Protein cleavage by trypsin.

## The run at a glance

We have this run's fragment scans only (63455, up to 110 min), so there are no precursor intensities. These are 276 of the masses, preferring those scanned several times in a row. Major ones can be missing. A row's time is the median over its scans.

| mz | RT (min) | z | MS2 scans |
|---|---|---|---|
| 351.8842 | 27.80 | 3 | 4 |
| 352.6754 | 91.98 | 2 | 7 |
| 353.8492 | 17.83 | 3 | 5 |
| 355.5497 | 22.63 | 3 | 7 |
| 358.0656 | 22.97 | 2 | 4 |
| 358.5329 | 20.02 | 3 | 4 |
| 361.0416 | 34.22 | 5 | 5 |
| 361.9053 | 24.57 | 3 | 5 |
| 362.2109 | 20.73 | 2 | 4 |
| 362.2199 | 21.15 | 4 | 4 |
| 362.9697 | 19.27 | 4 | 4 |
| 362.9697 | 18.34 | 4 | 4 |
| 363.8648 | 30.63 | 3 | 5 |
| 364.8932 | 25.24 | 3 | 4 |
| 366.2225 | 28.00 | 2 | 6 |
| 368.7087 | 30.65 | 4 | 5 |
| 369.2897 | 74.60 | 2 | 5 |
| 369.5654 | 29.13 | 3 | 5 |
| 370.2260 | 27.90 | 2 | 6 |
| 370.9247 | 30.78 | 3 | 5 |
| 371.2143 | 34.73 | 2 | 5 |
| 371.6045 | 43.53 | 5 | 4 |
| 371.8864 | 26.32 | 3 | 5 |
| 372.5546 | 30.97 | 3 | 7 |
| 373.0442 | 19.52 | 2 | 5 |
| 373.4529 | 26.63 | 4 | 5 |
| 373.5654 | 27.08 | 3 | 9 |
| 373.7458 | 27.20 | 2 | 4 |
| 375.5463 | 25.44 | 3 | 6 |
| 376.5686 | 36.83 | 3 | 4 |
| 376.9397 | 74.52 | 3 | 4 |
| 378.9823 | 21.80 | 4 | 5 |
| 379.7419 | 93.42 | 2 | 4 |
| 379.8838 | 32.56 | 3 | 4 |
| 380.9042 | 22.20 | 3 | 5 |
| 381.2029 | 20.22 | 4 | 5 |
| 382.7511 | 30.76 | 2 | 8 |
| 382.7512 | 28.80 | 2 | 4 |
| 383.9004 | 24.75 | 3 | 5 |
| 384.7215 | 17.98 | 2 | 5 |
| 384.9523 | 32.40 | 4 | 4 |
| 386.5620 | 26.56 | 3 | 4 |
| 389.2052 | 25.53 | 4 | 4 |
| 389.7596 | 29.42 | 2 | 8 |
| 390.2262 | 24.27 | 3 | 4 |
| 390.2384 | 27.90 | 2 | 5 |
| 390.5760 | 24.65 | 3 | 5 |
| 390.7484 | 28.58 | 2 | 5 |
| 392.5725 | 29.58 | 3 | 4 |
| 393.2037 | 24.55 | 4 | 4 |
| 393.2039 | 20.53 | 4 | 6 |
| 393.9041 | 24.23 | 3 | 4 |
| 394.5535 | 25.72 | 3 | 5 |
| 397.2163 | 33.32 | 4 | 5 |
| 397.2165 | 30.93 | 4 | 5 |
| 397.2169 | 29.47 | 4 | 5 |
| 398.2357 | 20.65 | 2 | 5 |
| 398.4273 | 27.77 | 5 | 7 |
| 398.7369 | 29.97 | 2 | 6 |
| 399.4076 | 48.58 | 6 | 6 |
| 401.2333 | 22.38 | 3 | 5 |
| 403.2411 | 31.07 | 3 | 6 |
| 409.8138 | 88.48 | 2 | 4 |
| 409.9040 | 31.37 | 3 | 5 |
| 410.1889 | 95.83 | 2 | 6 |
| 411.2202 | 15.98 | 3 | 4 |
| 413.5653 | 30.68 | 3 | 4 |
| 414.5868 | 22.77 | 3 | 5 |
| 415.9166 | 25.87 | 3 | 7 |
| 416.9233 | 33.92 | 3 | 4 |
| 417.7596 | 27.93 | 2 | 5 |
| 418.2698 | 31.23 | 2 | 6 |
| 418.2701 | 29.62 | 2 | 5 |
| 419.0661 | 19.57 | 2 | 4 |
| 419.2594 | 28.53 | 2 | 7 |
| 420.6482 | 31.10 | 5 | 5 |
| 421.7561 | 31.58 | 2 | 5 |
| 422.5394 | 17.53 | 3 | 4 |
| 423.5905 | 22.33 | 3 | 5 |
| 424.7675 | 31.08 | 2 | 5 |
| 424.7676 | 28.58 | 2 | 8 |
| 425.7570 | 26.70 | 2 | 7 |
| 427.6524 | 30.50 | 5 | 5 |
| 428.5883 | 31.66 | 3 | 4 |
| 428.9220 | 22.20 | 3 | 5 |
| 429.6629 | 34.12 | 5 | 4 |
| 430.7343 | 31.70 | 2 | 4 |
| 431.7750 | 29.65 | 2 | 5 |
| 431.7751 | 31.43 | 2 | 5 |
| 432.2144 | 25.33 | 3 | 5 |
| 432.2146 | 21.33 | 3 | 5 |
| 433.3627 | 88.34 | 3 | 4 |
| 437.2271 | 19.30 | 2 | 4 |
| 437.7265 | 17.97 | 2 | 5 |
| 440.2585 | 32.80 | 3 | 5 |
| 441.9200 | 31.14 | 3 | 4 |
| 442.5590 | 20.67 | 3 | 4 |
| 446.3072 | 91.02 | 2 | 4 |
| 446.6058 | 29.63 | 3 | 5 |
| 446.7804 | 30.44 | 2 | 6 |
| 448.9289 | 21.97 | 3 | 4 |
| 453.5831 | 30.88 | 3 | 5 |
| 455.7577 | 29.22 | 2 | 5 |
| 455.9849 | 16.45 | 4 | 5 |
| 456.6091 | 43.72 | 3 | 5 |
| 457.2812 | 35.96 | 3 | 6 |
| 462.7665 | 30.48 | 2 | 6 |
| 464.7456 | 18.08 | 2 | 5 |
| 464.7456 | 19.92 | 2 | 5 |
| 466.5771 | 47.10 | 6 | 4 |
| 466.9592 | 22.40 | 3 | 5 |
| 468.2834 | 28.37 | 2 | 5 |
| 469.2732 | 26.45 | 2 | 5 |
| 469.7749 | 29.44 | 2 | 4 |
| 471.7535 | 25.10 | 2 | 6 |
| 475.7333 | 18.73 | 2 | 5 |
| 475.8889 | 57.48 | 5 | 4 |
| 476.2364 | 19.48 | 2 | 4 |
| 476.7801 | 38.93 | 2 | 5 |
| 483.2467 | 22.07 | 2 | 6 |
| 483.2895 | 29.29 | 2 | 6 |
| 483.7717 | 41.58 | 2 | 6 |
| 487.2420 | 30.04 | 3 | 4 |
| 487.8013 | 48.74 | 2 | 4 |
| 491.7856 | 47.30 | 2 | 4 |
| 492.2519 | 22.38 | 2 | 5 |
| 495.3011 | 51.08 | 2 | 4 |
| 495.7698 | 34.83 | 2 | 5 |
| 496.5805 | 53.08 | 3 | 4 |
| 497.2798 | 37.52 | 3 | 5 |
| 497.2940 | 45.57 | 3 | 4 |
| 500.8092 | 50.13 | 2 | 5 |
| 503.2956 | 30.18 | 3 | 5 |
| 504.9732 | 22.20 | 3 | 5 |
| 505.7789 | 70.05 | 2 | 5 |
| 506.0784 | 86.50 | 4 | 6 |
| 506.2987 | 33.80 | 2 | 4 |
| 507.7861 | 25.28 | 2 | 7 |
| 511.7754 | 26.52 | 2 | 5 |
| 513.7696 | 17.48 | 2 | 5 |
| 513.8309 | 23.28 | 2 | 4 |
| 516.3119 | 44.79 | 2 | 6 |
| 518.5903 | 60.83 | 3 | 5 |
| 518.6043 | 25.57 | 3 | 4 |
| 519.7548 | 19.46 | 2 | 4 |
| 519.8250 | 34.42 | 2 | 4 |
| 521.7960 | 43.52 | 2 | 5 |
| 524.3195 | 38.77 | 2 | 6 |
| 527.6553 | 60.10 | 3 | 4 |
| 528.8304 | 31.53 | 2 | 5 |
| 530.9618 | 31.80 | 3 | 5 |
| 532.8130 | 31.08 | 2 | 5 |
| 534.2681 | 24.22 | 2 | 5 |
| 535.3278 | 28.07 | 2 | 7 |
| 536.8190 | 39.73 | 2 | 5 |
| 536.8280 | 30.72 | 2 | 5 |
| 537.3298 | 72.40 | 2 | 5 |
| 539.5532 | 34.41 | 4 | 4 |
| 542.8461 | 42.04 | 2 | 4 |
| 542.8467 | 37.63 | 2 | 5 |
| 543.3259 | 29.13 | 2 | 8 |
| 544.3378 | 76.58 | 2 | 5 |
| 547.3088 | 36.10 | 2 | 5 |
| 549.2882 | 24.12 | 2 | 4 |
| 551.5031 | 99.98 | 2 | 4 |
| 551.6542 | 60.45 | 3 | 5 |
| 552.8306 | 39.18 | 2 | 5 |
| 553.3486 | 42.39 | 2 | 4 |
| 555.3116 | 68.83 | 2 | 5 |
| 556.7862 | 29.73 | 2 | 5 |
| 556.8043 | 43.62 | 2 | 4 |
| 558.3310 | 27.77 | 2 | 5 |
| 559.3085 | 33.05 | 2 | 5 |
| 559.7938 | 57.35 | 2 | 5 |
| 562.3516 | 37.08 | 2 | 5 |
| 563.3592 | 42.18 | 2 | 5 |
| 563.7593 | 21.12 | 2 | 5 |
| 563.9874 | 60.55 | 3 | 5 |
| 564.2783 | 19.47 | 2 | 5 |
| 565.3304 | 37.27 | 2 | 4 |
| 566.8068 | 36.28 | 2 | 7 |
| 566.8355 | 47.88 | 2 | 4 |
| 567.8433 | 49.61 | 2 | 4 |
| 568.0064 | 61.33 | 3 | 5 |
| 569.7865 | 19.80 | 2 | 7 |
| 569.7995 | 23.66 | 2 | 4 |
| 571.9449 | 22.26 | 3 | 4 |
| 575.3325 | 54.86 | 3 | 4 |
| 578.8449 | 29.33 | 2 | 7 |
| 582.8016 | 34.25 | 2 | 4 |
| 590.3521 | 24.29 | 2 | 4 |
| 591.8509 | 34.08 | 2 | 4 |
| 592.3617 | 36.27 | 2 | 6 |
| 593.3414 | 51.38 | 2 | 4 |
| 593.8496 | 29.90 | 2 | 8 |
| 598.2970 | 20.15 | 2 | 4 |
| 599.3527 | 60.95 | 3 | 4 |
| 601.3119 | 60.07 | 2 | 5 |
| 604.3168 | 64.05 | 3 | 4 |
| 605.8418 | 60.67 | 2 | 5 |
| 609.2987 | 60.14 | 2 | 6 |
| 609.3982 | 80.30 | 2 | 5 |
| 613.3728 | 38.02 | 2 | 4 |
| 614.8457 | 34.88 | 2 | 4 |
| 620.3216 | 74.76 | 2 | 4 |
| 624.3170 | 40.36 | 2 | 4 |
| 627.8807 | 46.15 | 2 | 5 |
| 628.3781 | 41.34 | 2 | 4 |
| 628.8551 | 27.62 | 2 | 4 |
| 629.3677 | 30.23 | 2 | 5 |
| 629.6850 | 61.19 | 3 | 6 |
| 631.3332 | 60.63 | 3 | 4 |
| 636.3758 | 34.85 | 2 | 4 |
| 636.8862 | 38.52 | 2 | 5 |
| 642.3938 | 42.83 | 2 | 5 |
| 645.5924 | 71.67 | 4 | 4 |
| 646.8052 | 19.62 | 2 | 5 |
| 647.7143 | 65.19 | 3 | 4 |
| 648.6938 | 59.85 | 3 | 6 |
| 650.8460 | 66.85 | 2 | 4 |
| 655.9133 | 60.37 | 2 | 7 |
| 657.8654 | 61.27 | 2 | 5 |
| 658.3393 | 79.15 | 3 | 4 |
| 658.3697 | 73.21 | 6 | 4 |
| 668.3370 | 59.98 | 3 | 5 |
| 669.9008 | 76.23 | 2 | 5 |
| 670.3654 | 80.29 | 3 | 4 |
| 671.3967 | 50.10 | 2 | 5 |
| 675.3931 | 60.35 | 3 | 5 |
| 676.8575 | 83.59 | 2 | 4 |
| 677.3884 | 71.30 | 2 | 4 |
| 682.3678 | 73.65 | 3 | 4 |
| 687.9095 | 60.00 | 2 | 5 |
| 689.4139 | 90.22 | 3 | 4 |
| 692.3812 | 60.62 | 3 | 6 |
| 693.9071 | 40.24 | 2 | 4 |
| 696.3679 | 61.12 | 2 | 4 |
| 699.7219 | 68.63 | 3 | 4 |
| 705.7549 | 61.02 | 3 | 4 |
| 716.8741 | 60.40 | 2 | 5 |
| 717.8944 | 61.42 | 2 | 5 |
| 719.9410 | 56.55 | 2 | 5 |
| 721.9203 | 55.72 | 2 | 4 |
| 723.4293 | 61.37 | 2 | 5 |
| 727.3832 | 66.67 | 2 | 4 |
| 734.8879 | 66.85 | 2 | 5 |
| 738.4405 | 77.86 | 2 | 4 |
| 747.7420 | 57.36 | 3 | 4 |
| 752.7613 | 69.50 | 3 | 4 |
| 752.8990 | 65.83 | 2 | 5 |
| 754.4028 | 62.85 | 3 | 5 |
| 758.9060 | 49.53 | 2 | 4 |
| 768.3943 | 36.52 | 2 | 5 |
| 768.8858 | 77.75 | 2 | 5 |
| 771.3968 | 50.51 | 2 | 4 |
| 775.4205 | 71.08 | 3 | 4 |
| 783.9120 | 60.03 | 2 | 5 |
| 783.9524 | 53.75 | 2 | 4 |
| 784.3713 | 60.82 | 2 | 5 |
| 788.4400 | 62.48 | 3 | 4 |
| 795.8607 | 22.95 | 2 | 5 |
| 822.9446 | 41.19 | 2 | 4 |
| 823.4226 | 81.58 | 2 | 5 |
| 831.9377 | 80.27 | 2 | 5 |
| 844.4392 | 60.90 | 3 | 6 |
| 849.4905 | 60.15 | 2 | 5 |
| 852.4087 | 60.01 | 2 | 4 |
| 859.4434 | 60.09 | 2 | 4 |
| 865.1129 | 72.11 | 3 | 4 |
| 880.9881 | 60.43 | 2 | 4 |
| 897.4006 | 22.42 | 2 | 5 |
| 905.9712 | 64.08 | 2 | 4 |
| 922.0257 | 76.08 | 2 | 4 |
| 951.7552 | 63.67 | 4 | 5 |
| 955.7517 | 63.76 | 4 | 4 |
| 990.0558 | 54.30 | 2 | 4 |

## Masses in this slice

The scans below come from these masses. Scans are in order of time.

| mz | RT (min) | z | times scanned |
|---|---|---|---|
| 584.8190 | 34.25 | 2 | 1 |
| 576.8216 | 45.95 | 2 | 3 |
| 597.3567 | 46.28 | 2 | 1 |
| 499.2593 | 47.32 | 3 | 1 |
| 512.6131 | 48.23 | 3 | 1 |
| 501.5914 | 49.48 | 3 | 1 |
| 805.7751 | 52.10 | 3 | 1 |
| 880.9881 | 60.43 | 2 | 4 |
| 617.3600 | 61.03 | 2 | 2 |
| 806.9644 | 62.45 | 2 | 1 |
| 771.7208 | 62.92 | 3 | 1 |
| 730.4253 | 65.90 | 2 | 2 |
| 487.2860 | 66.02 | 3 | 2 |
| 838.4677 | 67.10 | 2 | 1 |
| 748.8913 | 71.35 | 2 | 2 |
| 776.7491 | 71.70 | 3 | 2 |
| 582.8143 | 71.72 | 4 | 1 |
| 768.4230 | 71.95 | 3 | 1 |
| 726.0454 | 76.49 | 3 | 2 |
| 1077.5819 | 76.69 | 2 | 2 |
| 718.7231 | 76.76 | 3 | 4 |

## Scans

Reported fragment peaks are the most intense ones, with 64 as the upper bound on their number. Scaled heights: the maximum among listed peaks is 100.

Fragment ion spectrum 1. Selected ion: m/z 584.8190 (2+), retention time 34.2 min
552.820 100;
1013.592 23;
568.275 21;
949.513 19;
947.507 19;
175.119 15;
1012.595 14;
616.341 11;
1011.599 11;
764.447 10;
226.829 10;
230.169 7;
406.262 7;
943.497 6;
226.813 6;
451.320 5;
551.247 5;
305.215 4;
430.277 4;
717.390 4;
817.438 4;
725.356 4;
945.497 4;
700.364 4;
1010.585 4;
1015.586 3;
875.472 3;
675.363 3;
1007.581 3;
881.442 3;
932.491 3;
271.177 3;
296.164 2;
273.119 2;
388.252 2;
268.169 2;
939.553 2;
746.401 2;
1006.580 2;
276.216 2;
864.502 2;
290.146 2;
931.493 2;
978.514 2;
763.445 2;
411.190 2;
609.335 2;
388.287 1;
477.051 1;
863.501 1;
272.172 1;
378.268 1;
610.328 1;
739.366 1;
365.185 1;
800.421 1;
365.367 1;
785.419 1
Marked peaks:
175.119: y1+
430.277: y4+
616.341: y6+
717.390: y7+
610.328: b3+
739.366: b4+
881.442: b6+
271.177: y2-NH3+
700.364: y7-NH3+
675.363: b4-CH4SO+
746.401: b5-CH4SO+
817.438: b6-CH4SO+
552.820: p-CH4SO++
305.215: whole tag
ID: [TMTpro]-M[Oxidation]TGEAALR - 0.90

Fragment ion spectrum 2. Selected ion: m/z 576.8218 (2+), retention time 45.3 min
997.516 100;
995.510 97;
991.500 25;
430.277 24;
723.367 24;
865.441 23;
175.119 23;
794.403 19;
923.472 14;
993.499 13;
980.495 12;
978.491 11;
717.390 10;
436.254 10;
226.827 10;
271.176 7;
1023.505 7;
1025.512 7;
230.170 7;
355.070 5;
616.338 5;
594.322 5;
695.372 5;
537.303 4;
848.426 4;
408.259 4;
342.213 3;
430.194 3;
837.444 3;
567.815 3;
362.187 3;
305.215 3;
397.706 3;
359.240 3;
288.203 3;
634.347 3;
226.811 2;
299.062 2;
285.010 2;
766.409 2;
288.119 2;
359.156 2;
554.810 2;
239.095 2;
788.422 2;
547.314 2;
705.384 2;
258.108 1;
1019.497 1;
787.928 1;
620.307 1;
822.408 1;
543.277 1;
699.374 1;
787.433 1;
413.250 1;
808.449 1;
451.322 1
Relative to scan 1, the neutral mass is about 15.99 Da lighter. Recurring here: that scan's y1+, y4+, y6+ and y7+. Shifted by that mass: that scan's b3+ to 594.322, b4+ to 723.367, b6+ to 865.441.
Marked peaks:
175.119: y1+
288.203: y2+
359.240: y3+
430.277: y4+
616.338: y6+
717.390: y7+
436.254: b1+
537.303: b2+
594.322: b3+
723.367: b4+
794.403: b5+
865.441: b6+
271.176: y2-NH3+
342.213: y3-NH3+
413.250: y4-NH3+
699.374: y7-H2O+
408.259: a1+
695.372: a4+
766.409: a5+
837.444: a6+
567.815: p-H2O++
258.108: internal GEA
288.119: internal TGE
359.156: internal TGEA
305.215: whole tag
ID: [TMTpro]-MTGEAALR - 0.99

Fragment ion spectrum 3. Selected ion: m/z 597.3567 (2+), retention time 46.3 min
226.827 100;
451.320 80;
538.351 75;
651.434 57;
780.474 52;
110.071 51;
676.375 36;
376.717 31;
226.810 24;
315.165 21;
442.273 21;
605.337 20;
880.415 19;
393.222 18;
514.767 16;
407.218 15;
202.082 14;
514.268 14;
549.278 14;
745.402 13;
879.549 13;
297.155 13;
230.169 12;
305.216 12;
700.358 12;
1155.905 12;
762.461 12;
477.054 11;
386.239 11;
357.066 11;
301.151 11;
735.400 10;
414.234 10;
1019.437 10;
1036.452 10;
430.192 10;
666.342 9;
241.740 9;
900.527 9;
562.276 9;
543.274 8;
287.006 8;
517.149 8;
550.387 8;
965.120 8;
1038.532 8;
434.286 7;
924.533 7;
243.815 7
Marked peaks:
451.320: y1+
538.351: y2+
651.434: y3+
780.474: y4+
879.549: y5+
315.165: b3+
414.234: b4+
543.274: b5+
434.286: y1-NH3+
762.461: y4-H2O+
297.155: b3-H2O+
386.239: a4+
301.151: internal SNV
430.192: internal SNVE
305.216: whole tag
ID: ISNVELSK[TMTpro] - 0.99

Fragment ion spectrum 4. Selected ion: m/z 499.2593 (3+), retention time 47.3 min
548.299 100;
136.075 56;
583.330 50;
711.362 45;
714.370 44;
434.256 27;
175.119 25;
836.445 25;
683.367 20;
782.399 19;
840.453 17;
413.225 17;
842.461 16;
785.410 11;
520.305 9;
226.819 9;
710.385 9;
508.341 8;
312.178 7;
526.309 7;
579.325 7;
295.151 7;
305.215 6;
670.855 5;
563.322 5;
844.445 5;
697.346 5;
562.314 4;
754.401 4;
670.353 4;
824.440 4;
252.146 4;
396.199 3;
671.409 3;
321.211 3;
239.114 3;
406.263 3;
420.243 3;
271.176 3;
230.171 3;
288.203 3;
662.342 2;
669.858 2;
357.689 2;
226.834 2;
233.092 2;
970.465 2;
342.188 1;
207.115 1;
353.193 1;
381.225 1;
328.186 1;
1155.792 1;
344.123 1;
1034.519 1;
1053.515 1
Marked peaks:
175.119: y1+
312.178: y2+
413.225: y3+
207.115: y3++
526.309: y4+
583.330: y5+
714.370: y6+
357.689: y6++
785.410: y7+
434.256: b1+
548.299: b2+
711.362: b3+
782.399: b4+
970.465: b6+
295.151: y2-NH3+
396.199: y3-NH3+
697.346: y6-NH3+
406.263: a1+
520.305: a2+
683.367: a3+
754.401: a4+
239.114: internal TH
136.075: immonium Y
305.215: whole tag
ID: [TMTpro]-ENYAMGLTHR - 0.99

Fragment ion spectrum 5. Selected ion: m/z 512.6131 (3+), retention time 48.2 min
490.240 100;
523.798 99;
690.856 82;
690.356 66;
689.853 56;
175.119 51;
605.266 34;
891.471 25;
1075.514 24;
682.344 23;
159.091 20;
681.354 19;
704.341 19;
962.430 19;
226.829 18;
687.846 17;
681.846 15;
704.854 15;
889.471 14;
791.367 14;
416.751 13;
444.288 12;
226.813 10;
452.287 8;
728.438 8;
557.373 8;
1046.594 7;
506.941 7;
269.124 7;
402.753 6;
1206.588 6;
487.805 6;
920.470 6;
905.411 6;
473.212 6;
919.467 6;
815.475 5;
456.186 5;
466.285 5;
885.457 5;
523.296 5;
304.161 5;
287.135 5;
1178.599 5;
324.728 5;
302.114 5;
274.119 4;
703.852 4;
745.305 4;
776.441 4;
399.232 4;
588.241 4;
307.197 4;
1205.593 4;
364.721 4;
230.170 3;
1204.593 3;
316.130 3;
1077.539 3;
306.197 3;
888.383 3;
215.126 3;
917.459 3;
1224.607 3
Marked peaks:
175.119: y1+
304.161: y2+
490.240: y3+
605.266: y4+
704.341: y5+
791.367: y6+
905.411: y7+
962.430: y8+
1075.514: y9+
416.751: b5++
466.285: b6++
1046.594: b7+
523.798: b7++
681.354: b9++
287.135: y2-NH3+
473.212: y3-NH3+
588.241: y4-NH3+
888.383: y7-NH3+
557.373: b2-NH3+
728.438: b4-NH3+
364.721: b4-NH3++
815.475: b5-NH3+
506.941: p-NH3+++
274.119: internal DW-CO
302.114: internal DW
316.130: internal WE
159.091: immonium W
ID: [TMTpro]-RLGNSVDWER - 0.99

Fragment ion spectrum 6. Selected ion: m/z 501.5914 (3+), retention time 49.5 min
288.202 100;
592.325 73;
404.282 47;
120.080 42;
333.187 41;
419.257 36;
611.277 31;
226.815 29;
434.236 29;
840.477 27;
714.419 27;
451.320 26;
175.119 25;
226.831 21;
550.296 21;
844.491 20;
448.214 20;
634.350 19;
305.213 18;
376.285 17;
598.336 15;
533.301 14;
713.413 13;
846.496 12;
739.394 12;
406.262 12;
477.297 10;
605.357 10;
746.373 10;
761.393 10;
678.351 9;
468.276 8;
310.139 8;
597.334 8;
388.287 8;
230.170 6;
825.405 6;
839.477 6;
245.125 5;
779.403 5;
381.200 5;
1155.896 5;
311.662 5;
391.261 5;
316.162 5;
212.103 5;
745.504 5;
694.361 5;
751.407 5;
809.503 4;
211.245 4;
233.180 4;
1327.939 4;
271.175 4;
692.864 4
Marked peaks:
175.119: y1+
333.187: y3+
448.214: y4+
611.277: y5+
825.405: y7+
419.257: b1+
550.296: b2+
678.351: b3+
779.403: b4+
316.162: y3-NH3+
761.393: b4-H2O+
391.261: a1+
751.407: a4+
305.213: whole tag
ID: [TMTpro]-NMQTLYN[Deamidated]TGR - 0.99

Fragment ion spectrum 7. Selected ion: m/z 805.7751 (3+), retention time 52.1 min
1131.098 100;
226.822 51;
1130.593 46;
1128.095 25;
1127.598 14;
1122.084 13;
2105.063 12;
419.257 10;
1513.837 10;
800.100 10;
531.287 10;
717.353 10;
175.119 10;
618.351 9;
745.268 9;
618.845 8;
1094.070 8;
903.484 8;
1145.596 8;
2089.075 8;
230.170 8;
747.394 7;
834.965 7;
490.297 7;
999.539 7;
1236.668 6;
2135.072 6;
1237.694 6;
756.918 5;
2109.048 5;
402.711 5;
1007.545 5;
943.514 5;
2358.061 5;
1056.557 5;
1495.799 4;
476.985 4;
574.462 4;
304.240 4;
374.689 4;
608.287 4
Marked peaks:
175.119: y1+
531.287: y4+
717.353: y6+
618.845: y8++
756.918: y10++
834.965: y12++
419.257: b1+
490.297: b2+
618.351: b3+
747.394: b4+
903.484: b6+
1495.799: y10-NH3+
800.100: p-NH3+++
ID: [TMTpro]-NAQEGVYLSK[TMTpro]GEQVER - 0.99

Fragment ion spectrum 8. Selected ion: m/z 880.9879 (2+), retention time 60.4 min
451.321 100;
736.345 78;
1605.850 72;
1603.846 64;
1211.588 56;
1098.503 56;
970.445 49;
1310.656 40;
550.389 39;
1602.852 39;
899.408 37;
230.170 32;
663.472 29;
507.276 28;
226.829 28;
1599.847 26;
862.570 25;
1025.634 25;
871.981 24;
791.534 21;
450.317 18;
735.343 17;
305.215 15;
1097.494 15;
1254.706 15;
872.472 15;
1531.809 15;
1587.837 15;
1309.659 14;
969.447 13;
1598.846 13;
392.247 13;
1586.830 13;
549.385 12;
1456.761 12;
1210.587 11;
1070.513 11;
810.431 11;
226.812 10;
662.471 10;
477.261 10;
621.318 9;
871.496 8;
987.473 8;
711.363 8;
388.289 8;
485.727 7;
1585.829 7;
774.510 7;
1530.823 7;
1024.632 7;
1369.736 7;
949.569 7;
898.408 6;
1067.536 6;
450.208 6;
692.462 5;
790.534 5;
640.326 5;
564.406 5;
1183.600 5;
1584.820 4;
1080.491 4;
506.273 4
Marked peaks:
451.321: y1+
550.389: y2+
663.472: y3+
791.534: y4+
862.570: y5+
1025.634: y6+
1254.706: y8+
1369.736: y9+
392.247: b1+
507.276: b2+
621.318: b3+
736.345: b4+
899.408: b5+
970.445: b6+
1098.503: b7+
1211.588: b8+
1310.656: b9+
774.510: y4-NH3+
1080.491: b7-H2O+
1070.513: a7+
1183.600: a8+
871.981: p-H2O++
872.472: p-NH3++
305.215: whole tag
ID: [TMTpro]-SDNDYAQLVK[TMTpro] - 0.99

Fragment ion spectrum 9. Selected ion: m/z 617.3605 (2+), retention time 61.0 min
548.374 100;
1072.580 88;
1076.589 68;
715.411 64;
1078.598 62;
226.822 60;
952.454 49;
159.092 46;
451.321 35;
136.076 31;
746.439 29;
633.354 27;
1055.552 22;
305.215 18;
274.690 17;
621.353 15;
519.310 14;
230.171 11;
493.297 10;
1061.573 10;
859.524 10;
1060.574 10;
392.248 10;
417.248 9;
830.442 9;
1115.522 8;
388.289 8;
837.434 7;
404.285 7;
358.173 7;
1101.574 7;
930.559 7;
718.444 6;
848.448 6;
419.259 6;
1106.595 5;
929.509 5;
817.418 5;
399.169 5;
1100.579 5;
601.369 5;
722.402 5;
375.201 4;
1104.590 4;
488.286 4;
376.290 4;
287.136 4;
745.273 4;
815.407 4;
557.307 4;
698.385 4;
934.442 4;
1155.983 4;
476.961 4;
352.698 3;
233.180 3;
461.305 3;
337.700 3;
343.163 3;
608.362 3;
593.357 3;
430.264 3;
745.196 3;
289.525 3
Marked peaks:
375.201: y3+
488.286: y4+
601.369: y5+
715.411: y6+
830.442: y7+
404.285: b1+
519.310: b2+
633.354: b3+
746.439: b4+
859.524: b5+
930.559: b6+
287.136: y2-NH3+
358.173: y3-NH3+
698.385: y6-NH3+
376.290: a1+
718.444: a4+
608.362: p-H2O++
343.163: internal DNI
305.215: whole tag
ID: [TMTpro]-VDNILAER - 0.95

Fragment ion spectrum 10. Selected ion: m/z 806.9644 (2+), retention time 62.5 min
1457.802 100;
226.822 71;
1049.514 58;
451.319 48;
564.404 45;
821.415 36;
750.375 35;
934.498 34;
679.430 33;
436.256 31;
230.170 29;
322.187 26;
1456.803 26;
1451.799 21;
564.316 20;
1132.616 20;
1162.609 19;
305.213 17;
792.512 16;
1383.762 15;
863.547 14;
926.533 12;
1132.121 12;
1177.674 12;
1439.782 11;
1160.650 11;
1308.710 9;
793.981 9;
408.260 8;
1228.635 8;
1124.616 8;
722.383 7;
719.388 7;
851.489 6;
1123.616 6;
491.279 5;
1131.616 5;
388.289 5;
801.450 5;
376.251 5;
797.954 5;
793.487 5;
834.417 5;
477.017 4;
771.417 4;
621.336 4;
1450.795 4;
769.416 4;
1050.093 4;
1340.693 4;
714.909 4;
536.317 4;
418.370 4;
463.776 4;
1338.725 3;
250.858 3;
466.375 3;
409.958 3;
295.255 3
Marked peaks:
451.319: y1+
564.404: y2+
679.430: y3+
792.512: y4+
863.547: y5+
1177.674: y8+
436.256: b1+
564.316: b2+
621.336: b3+
750.375: b4+
821.415: b5+
934.498: b6+
1162.609: b8+
1160.650: y8-NH3+
408.260: a1+
536.317: a2+
722.383: a4+
797.954: p-H2O++
305.213: whole tag
ID: [TMTpro]-MQGEAIDIK[TMTpro] - 0.99

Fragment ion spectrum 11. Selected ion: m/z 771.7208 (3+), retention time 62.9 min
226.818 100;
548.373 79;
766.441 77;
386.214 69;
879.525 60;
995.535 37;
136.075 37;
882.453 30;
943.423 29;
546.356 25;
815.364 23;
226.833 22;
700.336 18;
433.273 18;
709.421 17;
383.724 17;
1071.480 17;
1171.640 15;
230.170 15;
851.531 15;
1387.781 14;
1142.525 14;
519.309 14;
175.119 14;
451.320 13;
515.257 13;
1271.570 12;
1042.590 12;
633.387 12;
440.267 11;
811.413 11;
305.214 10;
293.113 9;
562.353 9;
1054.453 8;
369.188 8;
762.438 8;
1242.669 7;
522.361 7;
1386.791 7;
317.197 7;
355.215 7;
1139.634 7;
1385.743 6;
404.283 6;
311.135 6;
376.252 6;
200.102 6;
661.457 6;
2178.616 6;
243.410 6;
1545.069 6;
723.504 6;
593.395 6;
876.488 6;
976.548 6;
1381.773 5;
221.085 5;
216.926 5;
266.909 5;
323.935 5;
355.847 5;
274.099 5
Marked peaks:
175.119: y1+
386.214: y3+
515.257: y4+
700.336: y6+
815.364: y7+
943.423: y8+
1071.480: y9+
1142.525: y10+
1271.570: y11+
433.273: b1+
546.356: b2+
709.421: b3+
766.441: b4+
879.525: b5+
1042.590: b6+
1171.640: b7+
1242.669: b8+
369.188: y3-NH3+
1054.453: y9-NH3+
851.531: a5+
200.102: internal AQ
293.113: internal YE
136.075: immonium Y
305.214: whole tag
ID: [TMTpro]-QLYGLYEAQQDNAEPNR - 0.99
Likely co-fragmented peptide: [TMTpro]-VDYEAIPK[TMTpro]/2 at m/z 771.95, with y1+ 451.320, b2+ 519.309, y2+ 548.373, y3+ 661.457, b4+ 811.413, b5+ 882.453, b6+ 995.535, y7+ 1139.634

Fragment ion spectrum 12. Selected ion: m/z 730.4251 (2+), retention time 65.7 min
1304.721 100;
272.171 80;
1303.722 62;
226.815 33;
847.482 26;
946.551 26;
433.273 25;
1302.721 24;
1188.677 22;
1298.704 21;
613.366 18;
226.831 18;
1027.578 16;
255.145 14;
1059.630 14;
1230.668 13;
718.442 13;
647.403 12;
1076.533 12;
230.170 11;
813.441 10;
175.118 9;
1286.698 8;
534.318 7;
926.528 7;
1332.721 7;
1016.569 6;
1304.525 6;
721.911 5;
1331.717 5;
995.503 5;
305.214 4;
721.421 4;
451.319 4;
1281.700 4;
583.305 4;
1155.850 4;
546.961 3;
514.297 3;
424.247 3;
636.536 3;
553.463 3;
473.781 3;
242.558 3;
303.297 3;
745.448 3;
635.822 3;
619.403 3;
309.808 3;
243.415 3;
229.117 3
Marked peaks:
175.118: y1+
272.171: y2+
514.297: y4+
613.366: y5+
813.441: y7+
926.528: y8+
1027.578: y9+
433.273: b1+
534.318: b2+
647.403: b3+
718.442: b4+
847.482: b5+
946.551: b6+
1059.630: b7+
1188.677: b8+
255.145: y2-NH3+
619.403: a3+
721.421: p-H2O++
721.911: p-NH3++
229.117: internal EV
305.214: whole tag
ID: [TMTpro]-QTLAEVIEPR - 0.99

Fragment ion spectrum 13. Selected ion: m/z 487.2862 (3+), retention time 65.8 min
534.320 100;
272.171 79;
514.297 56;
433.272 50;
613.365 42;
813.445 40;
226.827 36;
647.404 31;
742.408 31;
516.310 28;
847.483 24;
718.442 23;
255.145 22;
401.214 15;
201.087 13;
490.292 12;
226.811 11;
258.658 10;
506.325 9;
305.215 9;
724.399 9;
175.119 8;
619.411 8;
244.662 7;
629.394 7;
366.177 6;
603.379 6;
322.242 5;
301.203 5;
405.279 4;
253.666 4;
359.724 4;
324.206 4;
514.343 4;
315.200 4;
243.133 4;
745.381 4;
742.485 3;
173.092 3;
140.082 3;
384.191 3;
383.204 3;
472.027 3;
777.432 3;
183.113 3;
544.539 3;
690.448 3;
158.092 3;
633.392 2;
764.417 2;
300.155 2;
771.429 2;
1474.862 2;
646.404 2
Same neutral mass as scan 12, at another charge and at about the same time. The peaks in common include scan 12's b3+, b4+, b5+, y1+, y2+, y4+, y5+ and y7+.
Marked peaks:
175.119: y1+
272.171: y2+
401.214: y3+
514.297: y4+
613.365: y5+
742.408: y6+
813.445: y7+
433.272: b1+
534.320: b2+
647.404: b3+
718.442: b4+
847.483: b5+
158.092: y1-NH3+
255.145: y2-NH3+
383.204: y3-H2O+
384.191: y3-NH3+
724.399: y6-H2O+
516.310: b2-H2O+
629.394: b3-H2O+
405.279: a1+
506.325: a2+
619.411: a3+
690.448: a4+
173.092: internal AE-CO
201.087: internal AE
243.133: internal IE
300.155: internal AEV
305.215: whole tag
ID: [TMTpro]-QTLAEVIEPR - 0.99

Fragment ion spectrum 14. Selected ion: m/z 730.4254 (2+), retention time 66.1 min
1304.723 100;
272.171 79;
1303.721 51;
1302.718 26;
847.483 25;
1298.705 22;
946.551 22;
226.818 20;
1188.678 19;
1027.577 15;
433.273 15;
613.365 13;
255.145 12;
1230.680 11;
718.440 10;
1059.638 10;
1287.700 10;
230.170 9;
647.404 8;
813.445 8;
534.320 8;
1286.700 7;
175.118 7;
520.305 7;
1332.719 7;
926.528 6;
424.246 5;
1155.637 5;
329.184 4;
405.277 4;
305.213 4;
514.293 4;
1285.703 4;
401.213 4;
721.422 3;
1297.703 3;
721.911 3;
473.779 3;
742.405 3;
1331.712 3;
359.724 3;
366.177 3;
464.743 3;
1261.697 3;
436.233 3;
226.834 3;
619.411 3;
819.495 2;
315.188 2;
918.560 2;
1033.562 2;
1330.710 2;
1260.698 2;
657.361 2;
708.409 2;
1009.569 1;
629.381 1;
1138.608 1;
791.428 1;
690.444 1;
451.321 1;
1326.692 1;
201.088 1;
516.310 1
The same neutral mass as scan 13, at another charge and at about the same time. Recurring here: scan 13's b5+, y1+, y2+, y3+, y4+, y5+, y6+ and y7+.
Marked peaks:
175.118: y1+
272.171: y2+
401.213: y3+
514.293: y4+
613.365: y5+
742.405: y6+
813.445: y7+
926.528: y8+
1027.577: y9+
433.273: b1+
534.320: b2+
647.404: b3+
718.440: b4+
847.483: b5+
946.551: b6+
1059.638: b7+
1188.678: b8+
255.145: y2-NH3+
1009.569: y9-H2O+
516.310: b2-H2O+
405.277: a1+
619.411: a3+
690.444: a4+
918.560: a6+
721.422: p-H2O++
721.911: p-NH3++
201.088: internal AE
305.213: whole tag
ID: [TMTpro]-QTLAEVIEPR - 0.99

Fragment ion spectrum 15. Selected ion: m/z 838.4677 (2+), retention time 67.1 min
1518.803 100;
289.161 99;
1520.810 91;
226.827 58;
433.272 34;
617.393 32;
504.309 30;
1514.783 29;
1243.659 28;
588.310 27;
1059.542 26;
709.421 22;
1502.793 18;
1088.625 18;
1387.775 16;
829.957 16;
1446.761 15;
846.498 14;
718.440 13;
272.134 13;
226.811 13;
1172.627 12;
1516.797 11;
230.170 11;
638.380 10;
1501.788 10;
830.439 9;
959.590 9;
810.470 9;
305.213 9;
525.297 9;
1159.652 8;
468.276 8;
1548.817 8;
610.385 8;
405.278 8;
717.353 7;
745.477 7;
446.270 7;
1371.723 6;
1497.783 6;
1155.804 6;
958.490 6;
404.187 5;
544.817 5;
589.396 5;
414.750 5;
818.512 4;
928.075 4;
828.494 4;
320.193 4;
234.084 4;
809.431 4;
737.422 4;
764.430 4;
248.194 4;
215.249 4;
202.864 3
Marked peaks:
289.161: y2+
404.187: y3+
588.310: y5+
717.353: y6+
830.439: y7+
958.490: y8+
1059.542: y9+
1172.627: y10+
1243.659: y11+
433.272: b1+
504.309: b2+
617.393: b3+
718.440: b4+
846.498: b5+
959.590: b6+
1088.625: b7+
1159.652: b8+
1387.775: b10+
272.134: y2-NH3+
828.494: b5-H2O+
405.278: a1+
589.396: a3+
829.957: p-NH3++
305.213: whole tag
ID: [TMTpro]-QAITQLEALDNR - 0.99

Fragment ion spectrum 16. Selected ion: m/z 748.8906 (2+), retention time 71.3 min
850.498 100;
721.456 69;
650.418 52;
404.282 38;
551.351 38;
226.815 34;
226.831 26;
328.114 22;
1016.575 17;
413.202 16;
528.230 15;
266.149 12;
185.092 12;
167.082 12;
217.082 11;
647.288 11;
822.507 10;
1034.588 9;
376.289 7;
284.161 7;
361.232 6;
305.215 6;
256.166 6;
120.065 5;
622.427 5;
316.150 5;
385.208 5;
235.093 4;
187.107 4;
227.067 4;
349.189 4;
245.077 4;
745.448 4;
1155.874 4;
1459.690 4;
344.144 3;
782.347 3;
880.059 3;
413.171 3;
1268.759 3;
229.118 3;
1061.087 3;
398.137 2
Marked peaks:
120.065: y1+
235.093: y2+
647.288: y6+
404.282: b1+
551.351: b2+
650.418: b3+
721.456: b4+
850.498: b5+
1034.588: b7+
217.082: y2-H2O+
1016.575: b7-H2O+
376.289: a1+
622.427: a3+
822.507: a5+
167.082: internal PS-H2O
185.092: internal PS
187.107: internal SV
227.067: internal ED-H2O
229.118: internal VE
245.077: internal ED
266.149: internal PSV-H2O
284.161: internal PSV
316.150: internal SVE
344.144: internal VED
413.202: internal EPSV
528.230: internal PSVED
305.215: whole tag
ID: [TMTpro]-VFVAEPSVEDT - 0.99

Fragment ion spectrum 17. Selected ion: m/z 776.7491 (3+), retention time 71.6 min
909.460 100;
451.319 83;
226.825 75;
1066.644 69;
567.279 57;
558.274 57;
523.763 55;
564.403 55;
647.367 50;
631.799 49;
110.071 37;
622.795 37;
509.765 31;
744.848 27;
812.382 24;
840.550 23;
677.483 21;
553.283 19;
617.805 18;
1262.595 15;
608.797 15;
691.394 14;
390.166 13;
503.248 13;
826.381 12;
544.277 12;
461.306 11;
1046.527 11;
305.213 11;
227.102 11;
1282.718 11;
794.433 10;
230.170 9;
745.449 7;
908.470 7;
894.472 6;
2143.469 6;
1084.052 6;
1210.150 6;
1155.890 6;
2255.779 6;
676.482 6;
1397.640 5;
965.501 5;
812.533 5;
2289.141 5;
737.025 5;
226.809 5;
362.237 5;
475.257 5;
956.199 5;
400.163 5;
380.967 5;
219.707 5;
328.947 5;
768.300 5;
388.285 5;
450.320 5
Marked peaks:
451.319: y1+
564.403: y2+
677.483: y3+
840.550: y4+
1066.644: y6+
1282.718: y8+
362.237: b1+
461.306: b2+
647.367: b4+
794.433: b5+
909.460: b6+
1046.527: b7+
523.763: b7++
567.279: b8++
1262.595: b9+
631.799: b9++
744.848: b11++
826.381: b12++
558.274: b8-H2O++
622.795: b9-H2O++
227.102: internal EP
390.166: internal PEY
400.163: internal FDH
503.248: internal PEYL
110.071: immonium H
305.213: whole tag
ID: [TMTpro]-GVADFDHSEPEYLIK[TMTpro] - 0.99

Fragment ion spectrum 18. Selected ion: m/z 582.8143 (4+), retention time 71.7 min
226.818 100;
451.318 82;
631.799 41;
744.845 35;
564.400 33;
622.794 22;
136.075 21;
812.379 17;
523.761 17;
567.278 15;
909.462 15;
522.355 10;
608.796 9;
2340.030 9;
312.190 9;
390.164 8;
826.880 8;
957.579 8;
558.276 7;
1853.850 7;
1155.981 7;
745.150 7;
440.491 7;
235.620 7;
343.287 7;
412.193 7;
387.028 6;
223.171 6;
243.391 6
Same neutral mass as scan 17, at another charge and at about the same time. Shared peaks include that scan's b6+, b7++, b8++, b9++, b11++, y1+ and y2+.
Marked peaks:
451.318: y1+
564.400: y2+
909.462: b6+
523.761: b7++
567.278: b8++
631.799: b9++
744.845: b11++
558.276: b8-H2O++
622.794: b9-H2O++
390.164: internal PEY
136.075: immonium Y
ID: [TMTpro]-GVADFDHSEPEYLIK[TMTpro] - 0.99

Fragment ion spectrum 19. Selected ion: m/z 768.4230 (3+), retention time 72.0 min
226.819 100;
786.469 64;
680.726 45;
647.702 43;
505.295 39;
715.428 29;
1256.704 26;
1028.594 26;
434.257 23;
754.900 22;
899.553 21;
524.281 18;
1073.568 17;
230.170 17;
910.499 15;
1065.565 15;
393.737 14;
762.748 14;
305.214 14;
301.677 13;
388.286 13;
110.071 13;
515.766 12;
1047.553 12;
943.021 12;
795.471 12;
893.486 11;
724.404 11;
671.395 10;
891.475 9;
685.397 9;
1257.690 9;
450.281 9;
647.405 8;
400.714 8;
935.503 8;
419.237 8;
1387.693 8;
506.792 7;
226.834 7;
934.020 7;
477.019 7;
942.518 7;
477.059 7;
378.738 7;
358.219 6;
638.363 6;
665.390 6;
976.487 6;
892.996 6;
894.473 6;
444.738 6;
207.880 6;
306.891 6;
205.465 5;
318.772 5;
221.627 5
Marked peaks:
795.471: y4+
910.499: y5+
1047.553: y6+
524.281: y6++
935.503: y14++
434.257: b1+
505.295: b2+
715.428: b4+
786.469: b5+
899.553: b6+
1028.594: b7+
1256.704: b9+
754.900: b11++
515.766: y6-NH3++
1387.693: y9-NH3+
891.475: y13-NH3++
762.748: p-NH3+++
647.405: internal DK[TMTpro]V
685.397: internal HDK[TMTpro]
110.071: immonium H
305.214: whole tag
ID: [TMTpro]-EAPLAIELDHDK[TMTpro]VMN - 0.99

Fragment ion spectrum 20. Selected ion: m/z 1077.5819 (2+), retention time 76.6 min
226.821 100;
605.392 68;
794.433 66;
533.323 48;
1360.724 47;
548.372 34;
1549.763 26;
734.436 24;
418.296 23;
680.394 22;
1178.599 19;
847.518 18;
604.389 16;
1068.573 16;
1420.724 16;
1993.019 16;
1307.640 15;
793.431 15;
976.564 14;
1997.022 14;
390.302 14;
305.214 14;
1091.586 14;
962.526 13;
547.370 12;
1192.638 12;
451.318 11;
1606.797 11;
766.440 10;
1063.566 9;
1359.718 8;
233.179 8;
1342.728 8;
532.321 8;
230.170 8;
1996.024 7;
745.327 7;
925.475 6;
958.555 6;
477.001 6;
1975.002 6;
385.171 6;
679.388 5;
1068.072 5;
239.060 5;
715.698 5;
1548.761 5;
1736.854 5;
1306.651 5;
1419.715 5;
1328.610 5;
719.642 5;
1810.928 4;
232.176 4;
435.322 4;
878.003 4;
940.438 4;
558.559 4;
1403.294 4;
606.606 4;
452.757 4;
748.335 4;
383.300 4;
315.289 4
Marked peaks:
451.318: y1+
548.372: y2+
605.392: y3+
734.436: y4+
847.518: y5+
976.564: y6+
1091.586: y7+
1192.638: y8+
1360.724: y10+
1736.854: y13+
418.296: b1+
533.323: b2+
680.394: b3+
794.433: b4+
962.526: b6+
1063.566: b7+
1178.599: b8+
1307.640: b9+
1420.724: b10+
1549.763: b11+
1606.797: b12+
958.555: y6-H2O+
390.302: a1+
766.440: a4+
1068.573: p-H2O++
385.171: internal PATD
305.214: whole tag
ID: [TMTpro]-LDFNPATDELEGPK[TMTpro] - 0.99

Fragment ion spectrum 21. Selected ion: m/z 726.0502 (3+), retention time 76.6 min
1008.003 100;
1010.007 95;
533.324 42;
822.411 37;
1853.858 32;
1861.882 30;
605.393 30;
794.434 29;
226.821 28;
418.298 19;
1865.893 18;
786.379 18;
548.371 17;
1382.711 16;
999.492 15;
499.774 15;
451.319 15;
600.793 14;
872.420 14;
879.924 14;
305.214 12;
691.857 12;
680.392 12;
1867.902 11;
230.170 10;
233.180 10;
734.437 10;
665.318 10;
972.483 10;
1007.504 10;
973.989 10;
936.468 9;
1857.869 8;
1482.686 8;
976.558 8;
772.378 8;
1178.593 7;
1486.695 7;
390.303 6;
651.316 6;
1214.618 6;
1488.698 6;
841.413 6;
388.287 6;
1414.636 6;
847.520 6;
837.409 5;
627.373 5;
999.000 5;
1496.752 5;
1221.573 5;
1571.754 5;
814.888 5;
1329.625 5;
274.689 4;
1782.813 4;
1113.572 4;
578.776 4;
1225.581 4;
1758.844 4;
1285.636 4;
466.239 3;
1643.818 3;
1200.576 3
Relative to scan 20, the neutral mass is about 21.98 Da heavier. Recurring here: scan 20's b3+, b4+, y1+, y2+, y3+, y4+, y5+ and y6+. Shifted by that mass: scan 20's b8+ to 1200.576, b9+ to 1329.625, b11+ to 1571.754, y7+ to 1113.572, y8+ to 1214.618.
Marked peaks:
451.319: y1+
548.371: y2+
274.689: y2++
605.393: y3+
734.437: y4+
847.520: y5+
976.558: y6+
1113.572: y7+
1214.618: y8+
1382.711: y10+
691.857: y10++
1496.752: y11+
1643.818: y12+
822.411: y12++
1758.844: y13+
879.924: y13++
418.298: b1+
533.324: b2+
680.392: b3+
794.434: b4+
1200.576: b8+
1329.625: b9+
1571.754: b11+
390.303: a1+
305.214: whole tag
ID: [TMTpro]-LDFNPATDELEGPK[TMTpro] plus a sodium ion in place of a proton (+21.982 Da), site not determined - 0.90

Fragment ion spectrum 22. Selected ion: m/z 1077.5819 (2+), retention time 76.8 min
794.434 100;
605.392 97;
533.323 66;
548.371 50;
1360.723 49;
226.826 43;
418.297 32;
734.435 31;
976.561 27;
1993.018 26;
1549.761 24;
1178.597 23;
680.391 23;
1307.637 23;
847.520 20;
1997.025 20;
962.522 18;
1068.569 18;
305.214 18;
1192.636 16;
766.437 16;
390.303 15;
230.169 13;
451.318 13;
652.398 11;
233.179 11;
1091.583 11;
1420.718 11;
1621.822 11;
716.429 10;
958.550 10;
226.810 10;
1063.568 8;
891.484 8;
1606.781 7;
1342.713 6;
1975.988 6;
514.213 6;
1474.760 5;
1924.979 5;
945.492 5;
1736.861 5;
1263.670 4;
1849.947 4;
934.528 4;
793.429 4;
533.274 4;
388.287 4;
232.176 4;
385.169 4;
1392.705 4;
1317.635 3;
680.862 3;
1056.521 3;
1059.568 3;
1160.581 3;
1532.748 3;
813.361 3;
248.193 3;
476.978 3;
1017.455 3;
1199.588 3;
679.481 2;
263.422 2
Same precursor as scan 20 and at about the same time. The peaks in common include that scan's y3+, y4+, y5+, y6+, y7+, y8+, y10+ and y13+.
Marked peaks:
451.318: y1+
548.371: y2+
605.392: y3+
734.435: y4+
847.520: y5+
976.561: y6+
1091.583: y7+
1192.636: y8+
1263.670: y9+
1360.723: y10+
680.862: y10++
1474.760: y11+
1621.822: y12+
1736.861: y13+
418.297: b1+
533.323: b2+
680.391: b3+
794.434: b4+
891.484: b5+
962.522: b6+
1063.568: b7+
1178.597: b8+
1307.637: b9+
1420.718: b10+
1549.761: b11+
1606.781: b12+
716.429: y4-H2O+
958.550: y6-H2O+
1342.713: y10-H2O+
945.492: b6-NH3+
1160.581: b8-H2O+
1532.748: b11-NH3+
390.303: a1+
652.398: a3+
766.437: a4+
934.528: a6+
1068.569: p-H2O++
385.169: internal PATD
514.213: internal PATDE
305.214: whole tag
ID: [TMTpro]-LDFNPATDELEGPK[TMTpro] - 0.99

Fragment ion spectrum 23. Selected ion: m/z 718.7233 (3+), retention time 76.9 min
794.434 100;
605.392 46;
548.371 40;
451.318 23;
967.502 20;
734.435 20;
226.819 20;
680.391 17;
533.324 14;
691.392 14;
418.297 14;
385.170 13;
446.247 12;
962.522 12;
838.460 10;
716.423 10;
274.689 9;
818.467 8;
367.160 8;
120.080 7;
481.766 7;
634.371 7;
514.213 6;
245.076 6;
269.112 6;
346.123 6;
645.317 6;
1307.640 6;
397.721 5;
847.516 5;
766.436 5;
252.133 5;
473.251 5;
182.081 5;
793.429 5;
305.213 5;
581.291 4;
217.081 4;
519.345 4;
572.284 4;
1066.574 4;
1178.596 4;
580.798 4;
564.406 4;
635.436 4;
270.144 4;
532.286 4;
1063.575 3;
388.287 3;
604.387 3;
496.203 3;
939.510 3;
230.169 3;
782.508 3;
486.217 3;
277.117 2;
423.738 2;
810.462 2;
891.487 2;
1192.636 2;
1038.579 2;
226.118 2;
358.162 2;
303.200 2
Same neutral mass as scan 20, at another charge and at about the same time. The peaks in common include scan 20's b8+, b9+, y1+, y2+, y3+, y4+, y5+ and y8+.
Marked peaks:
451.318: y1+
548.371: y2+
274.689: y2++
605.392: y3+
303.200: y3++
734.435: y4+
847.516: y5+
1192.636: y8+
418.297: b1+
533.324: b2+
680.391: b3+
794.434: b4+
891.487: b5+
962.522: b6+
1063.575: b7+
1178.596: b8+
1307.640: b9+
716.423: y4-H2O+
766.436: a4+
217.081: internal TD
245.076: internal DE
252.133: internal PAT-H2O
270.144: internal PAT
346.123: internal TDE
358.162: internal DEL
385.170: internal PATD
514.213: internal PATDE
120.080: immonium F
305.213: whole tag
ID: [TMTpro]-LDFNPATDELEGPK[TMTpro] - 0.99

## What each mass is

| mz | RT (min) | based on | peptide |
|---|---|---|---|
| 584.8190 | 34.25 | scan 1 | [TMTpro]-M[Oxidation]TGEAALR |
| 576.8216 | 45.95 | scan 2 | [TMTpro]-MTGEAALR |
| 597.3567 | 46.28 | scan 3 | ISNVELSK[TMTpro] |
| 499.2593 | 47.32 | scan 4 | [TMTpro]-ENYAMGLTHR |
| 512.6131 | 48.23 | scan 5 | [TMTpro]-RLGNSVDWER |
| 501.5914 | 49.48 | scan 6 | [TMTpro]-NMQTLYN[Deamidated]TGR |
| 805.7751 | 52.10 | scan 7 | [TMTpro]-NAQEGVYLSK[TMTpro]GEQVER |
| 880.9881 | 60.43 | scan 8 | [TMTpro]-SDNDYAQLVK[TMTpro] |
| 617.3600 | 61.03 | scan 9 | [TMTpro]-VDNILAER |
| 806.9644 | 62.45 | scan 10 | [TMTpro]-MQGEAIDIK[TMTpro] |
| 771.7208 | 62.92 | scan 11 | [TMTpro]-QLYGLYEAQQDNAEPNR |
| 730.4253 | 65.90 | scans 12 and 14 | [TMTpro]-QTLAEVIEPR |
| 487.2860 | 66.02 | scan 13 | [TMTpro]-QTLAEVIEPR |
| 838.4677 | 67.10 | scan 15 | [TMTpro]-QAITQLEALDNR |
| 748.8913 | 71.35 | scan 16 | [TMTpro]-VFVAEPSVEDT |
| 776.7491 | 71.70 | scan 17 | [TMTpro]-GVADFDHSEPEYLIK[TMTpro] |
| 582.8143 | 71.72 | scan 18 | [TMTpro]-GVADFDHSEPEYLIK[TMTpro] |
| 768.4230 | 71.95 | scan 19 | [TMTpro]-EAPLAIELDHDK[TMTpro]VMN |
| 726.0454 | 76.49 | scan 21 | [TMTpro]-LDFNPATDELEGPK[TMTpro] with a sodium ion in place of a proton (+21.982 Da) (unlocalised) |
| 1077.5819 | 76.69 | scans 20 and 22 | [TMTpro]-LDFNPATDELEGPK[TMTpro] |
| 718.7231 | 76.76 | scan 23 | [TMTpro]-LDFNPATDELEGPK[TMTpro] |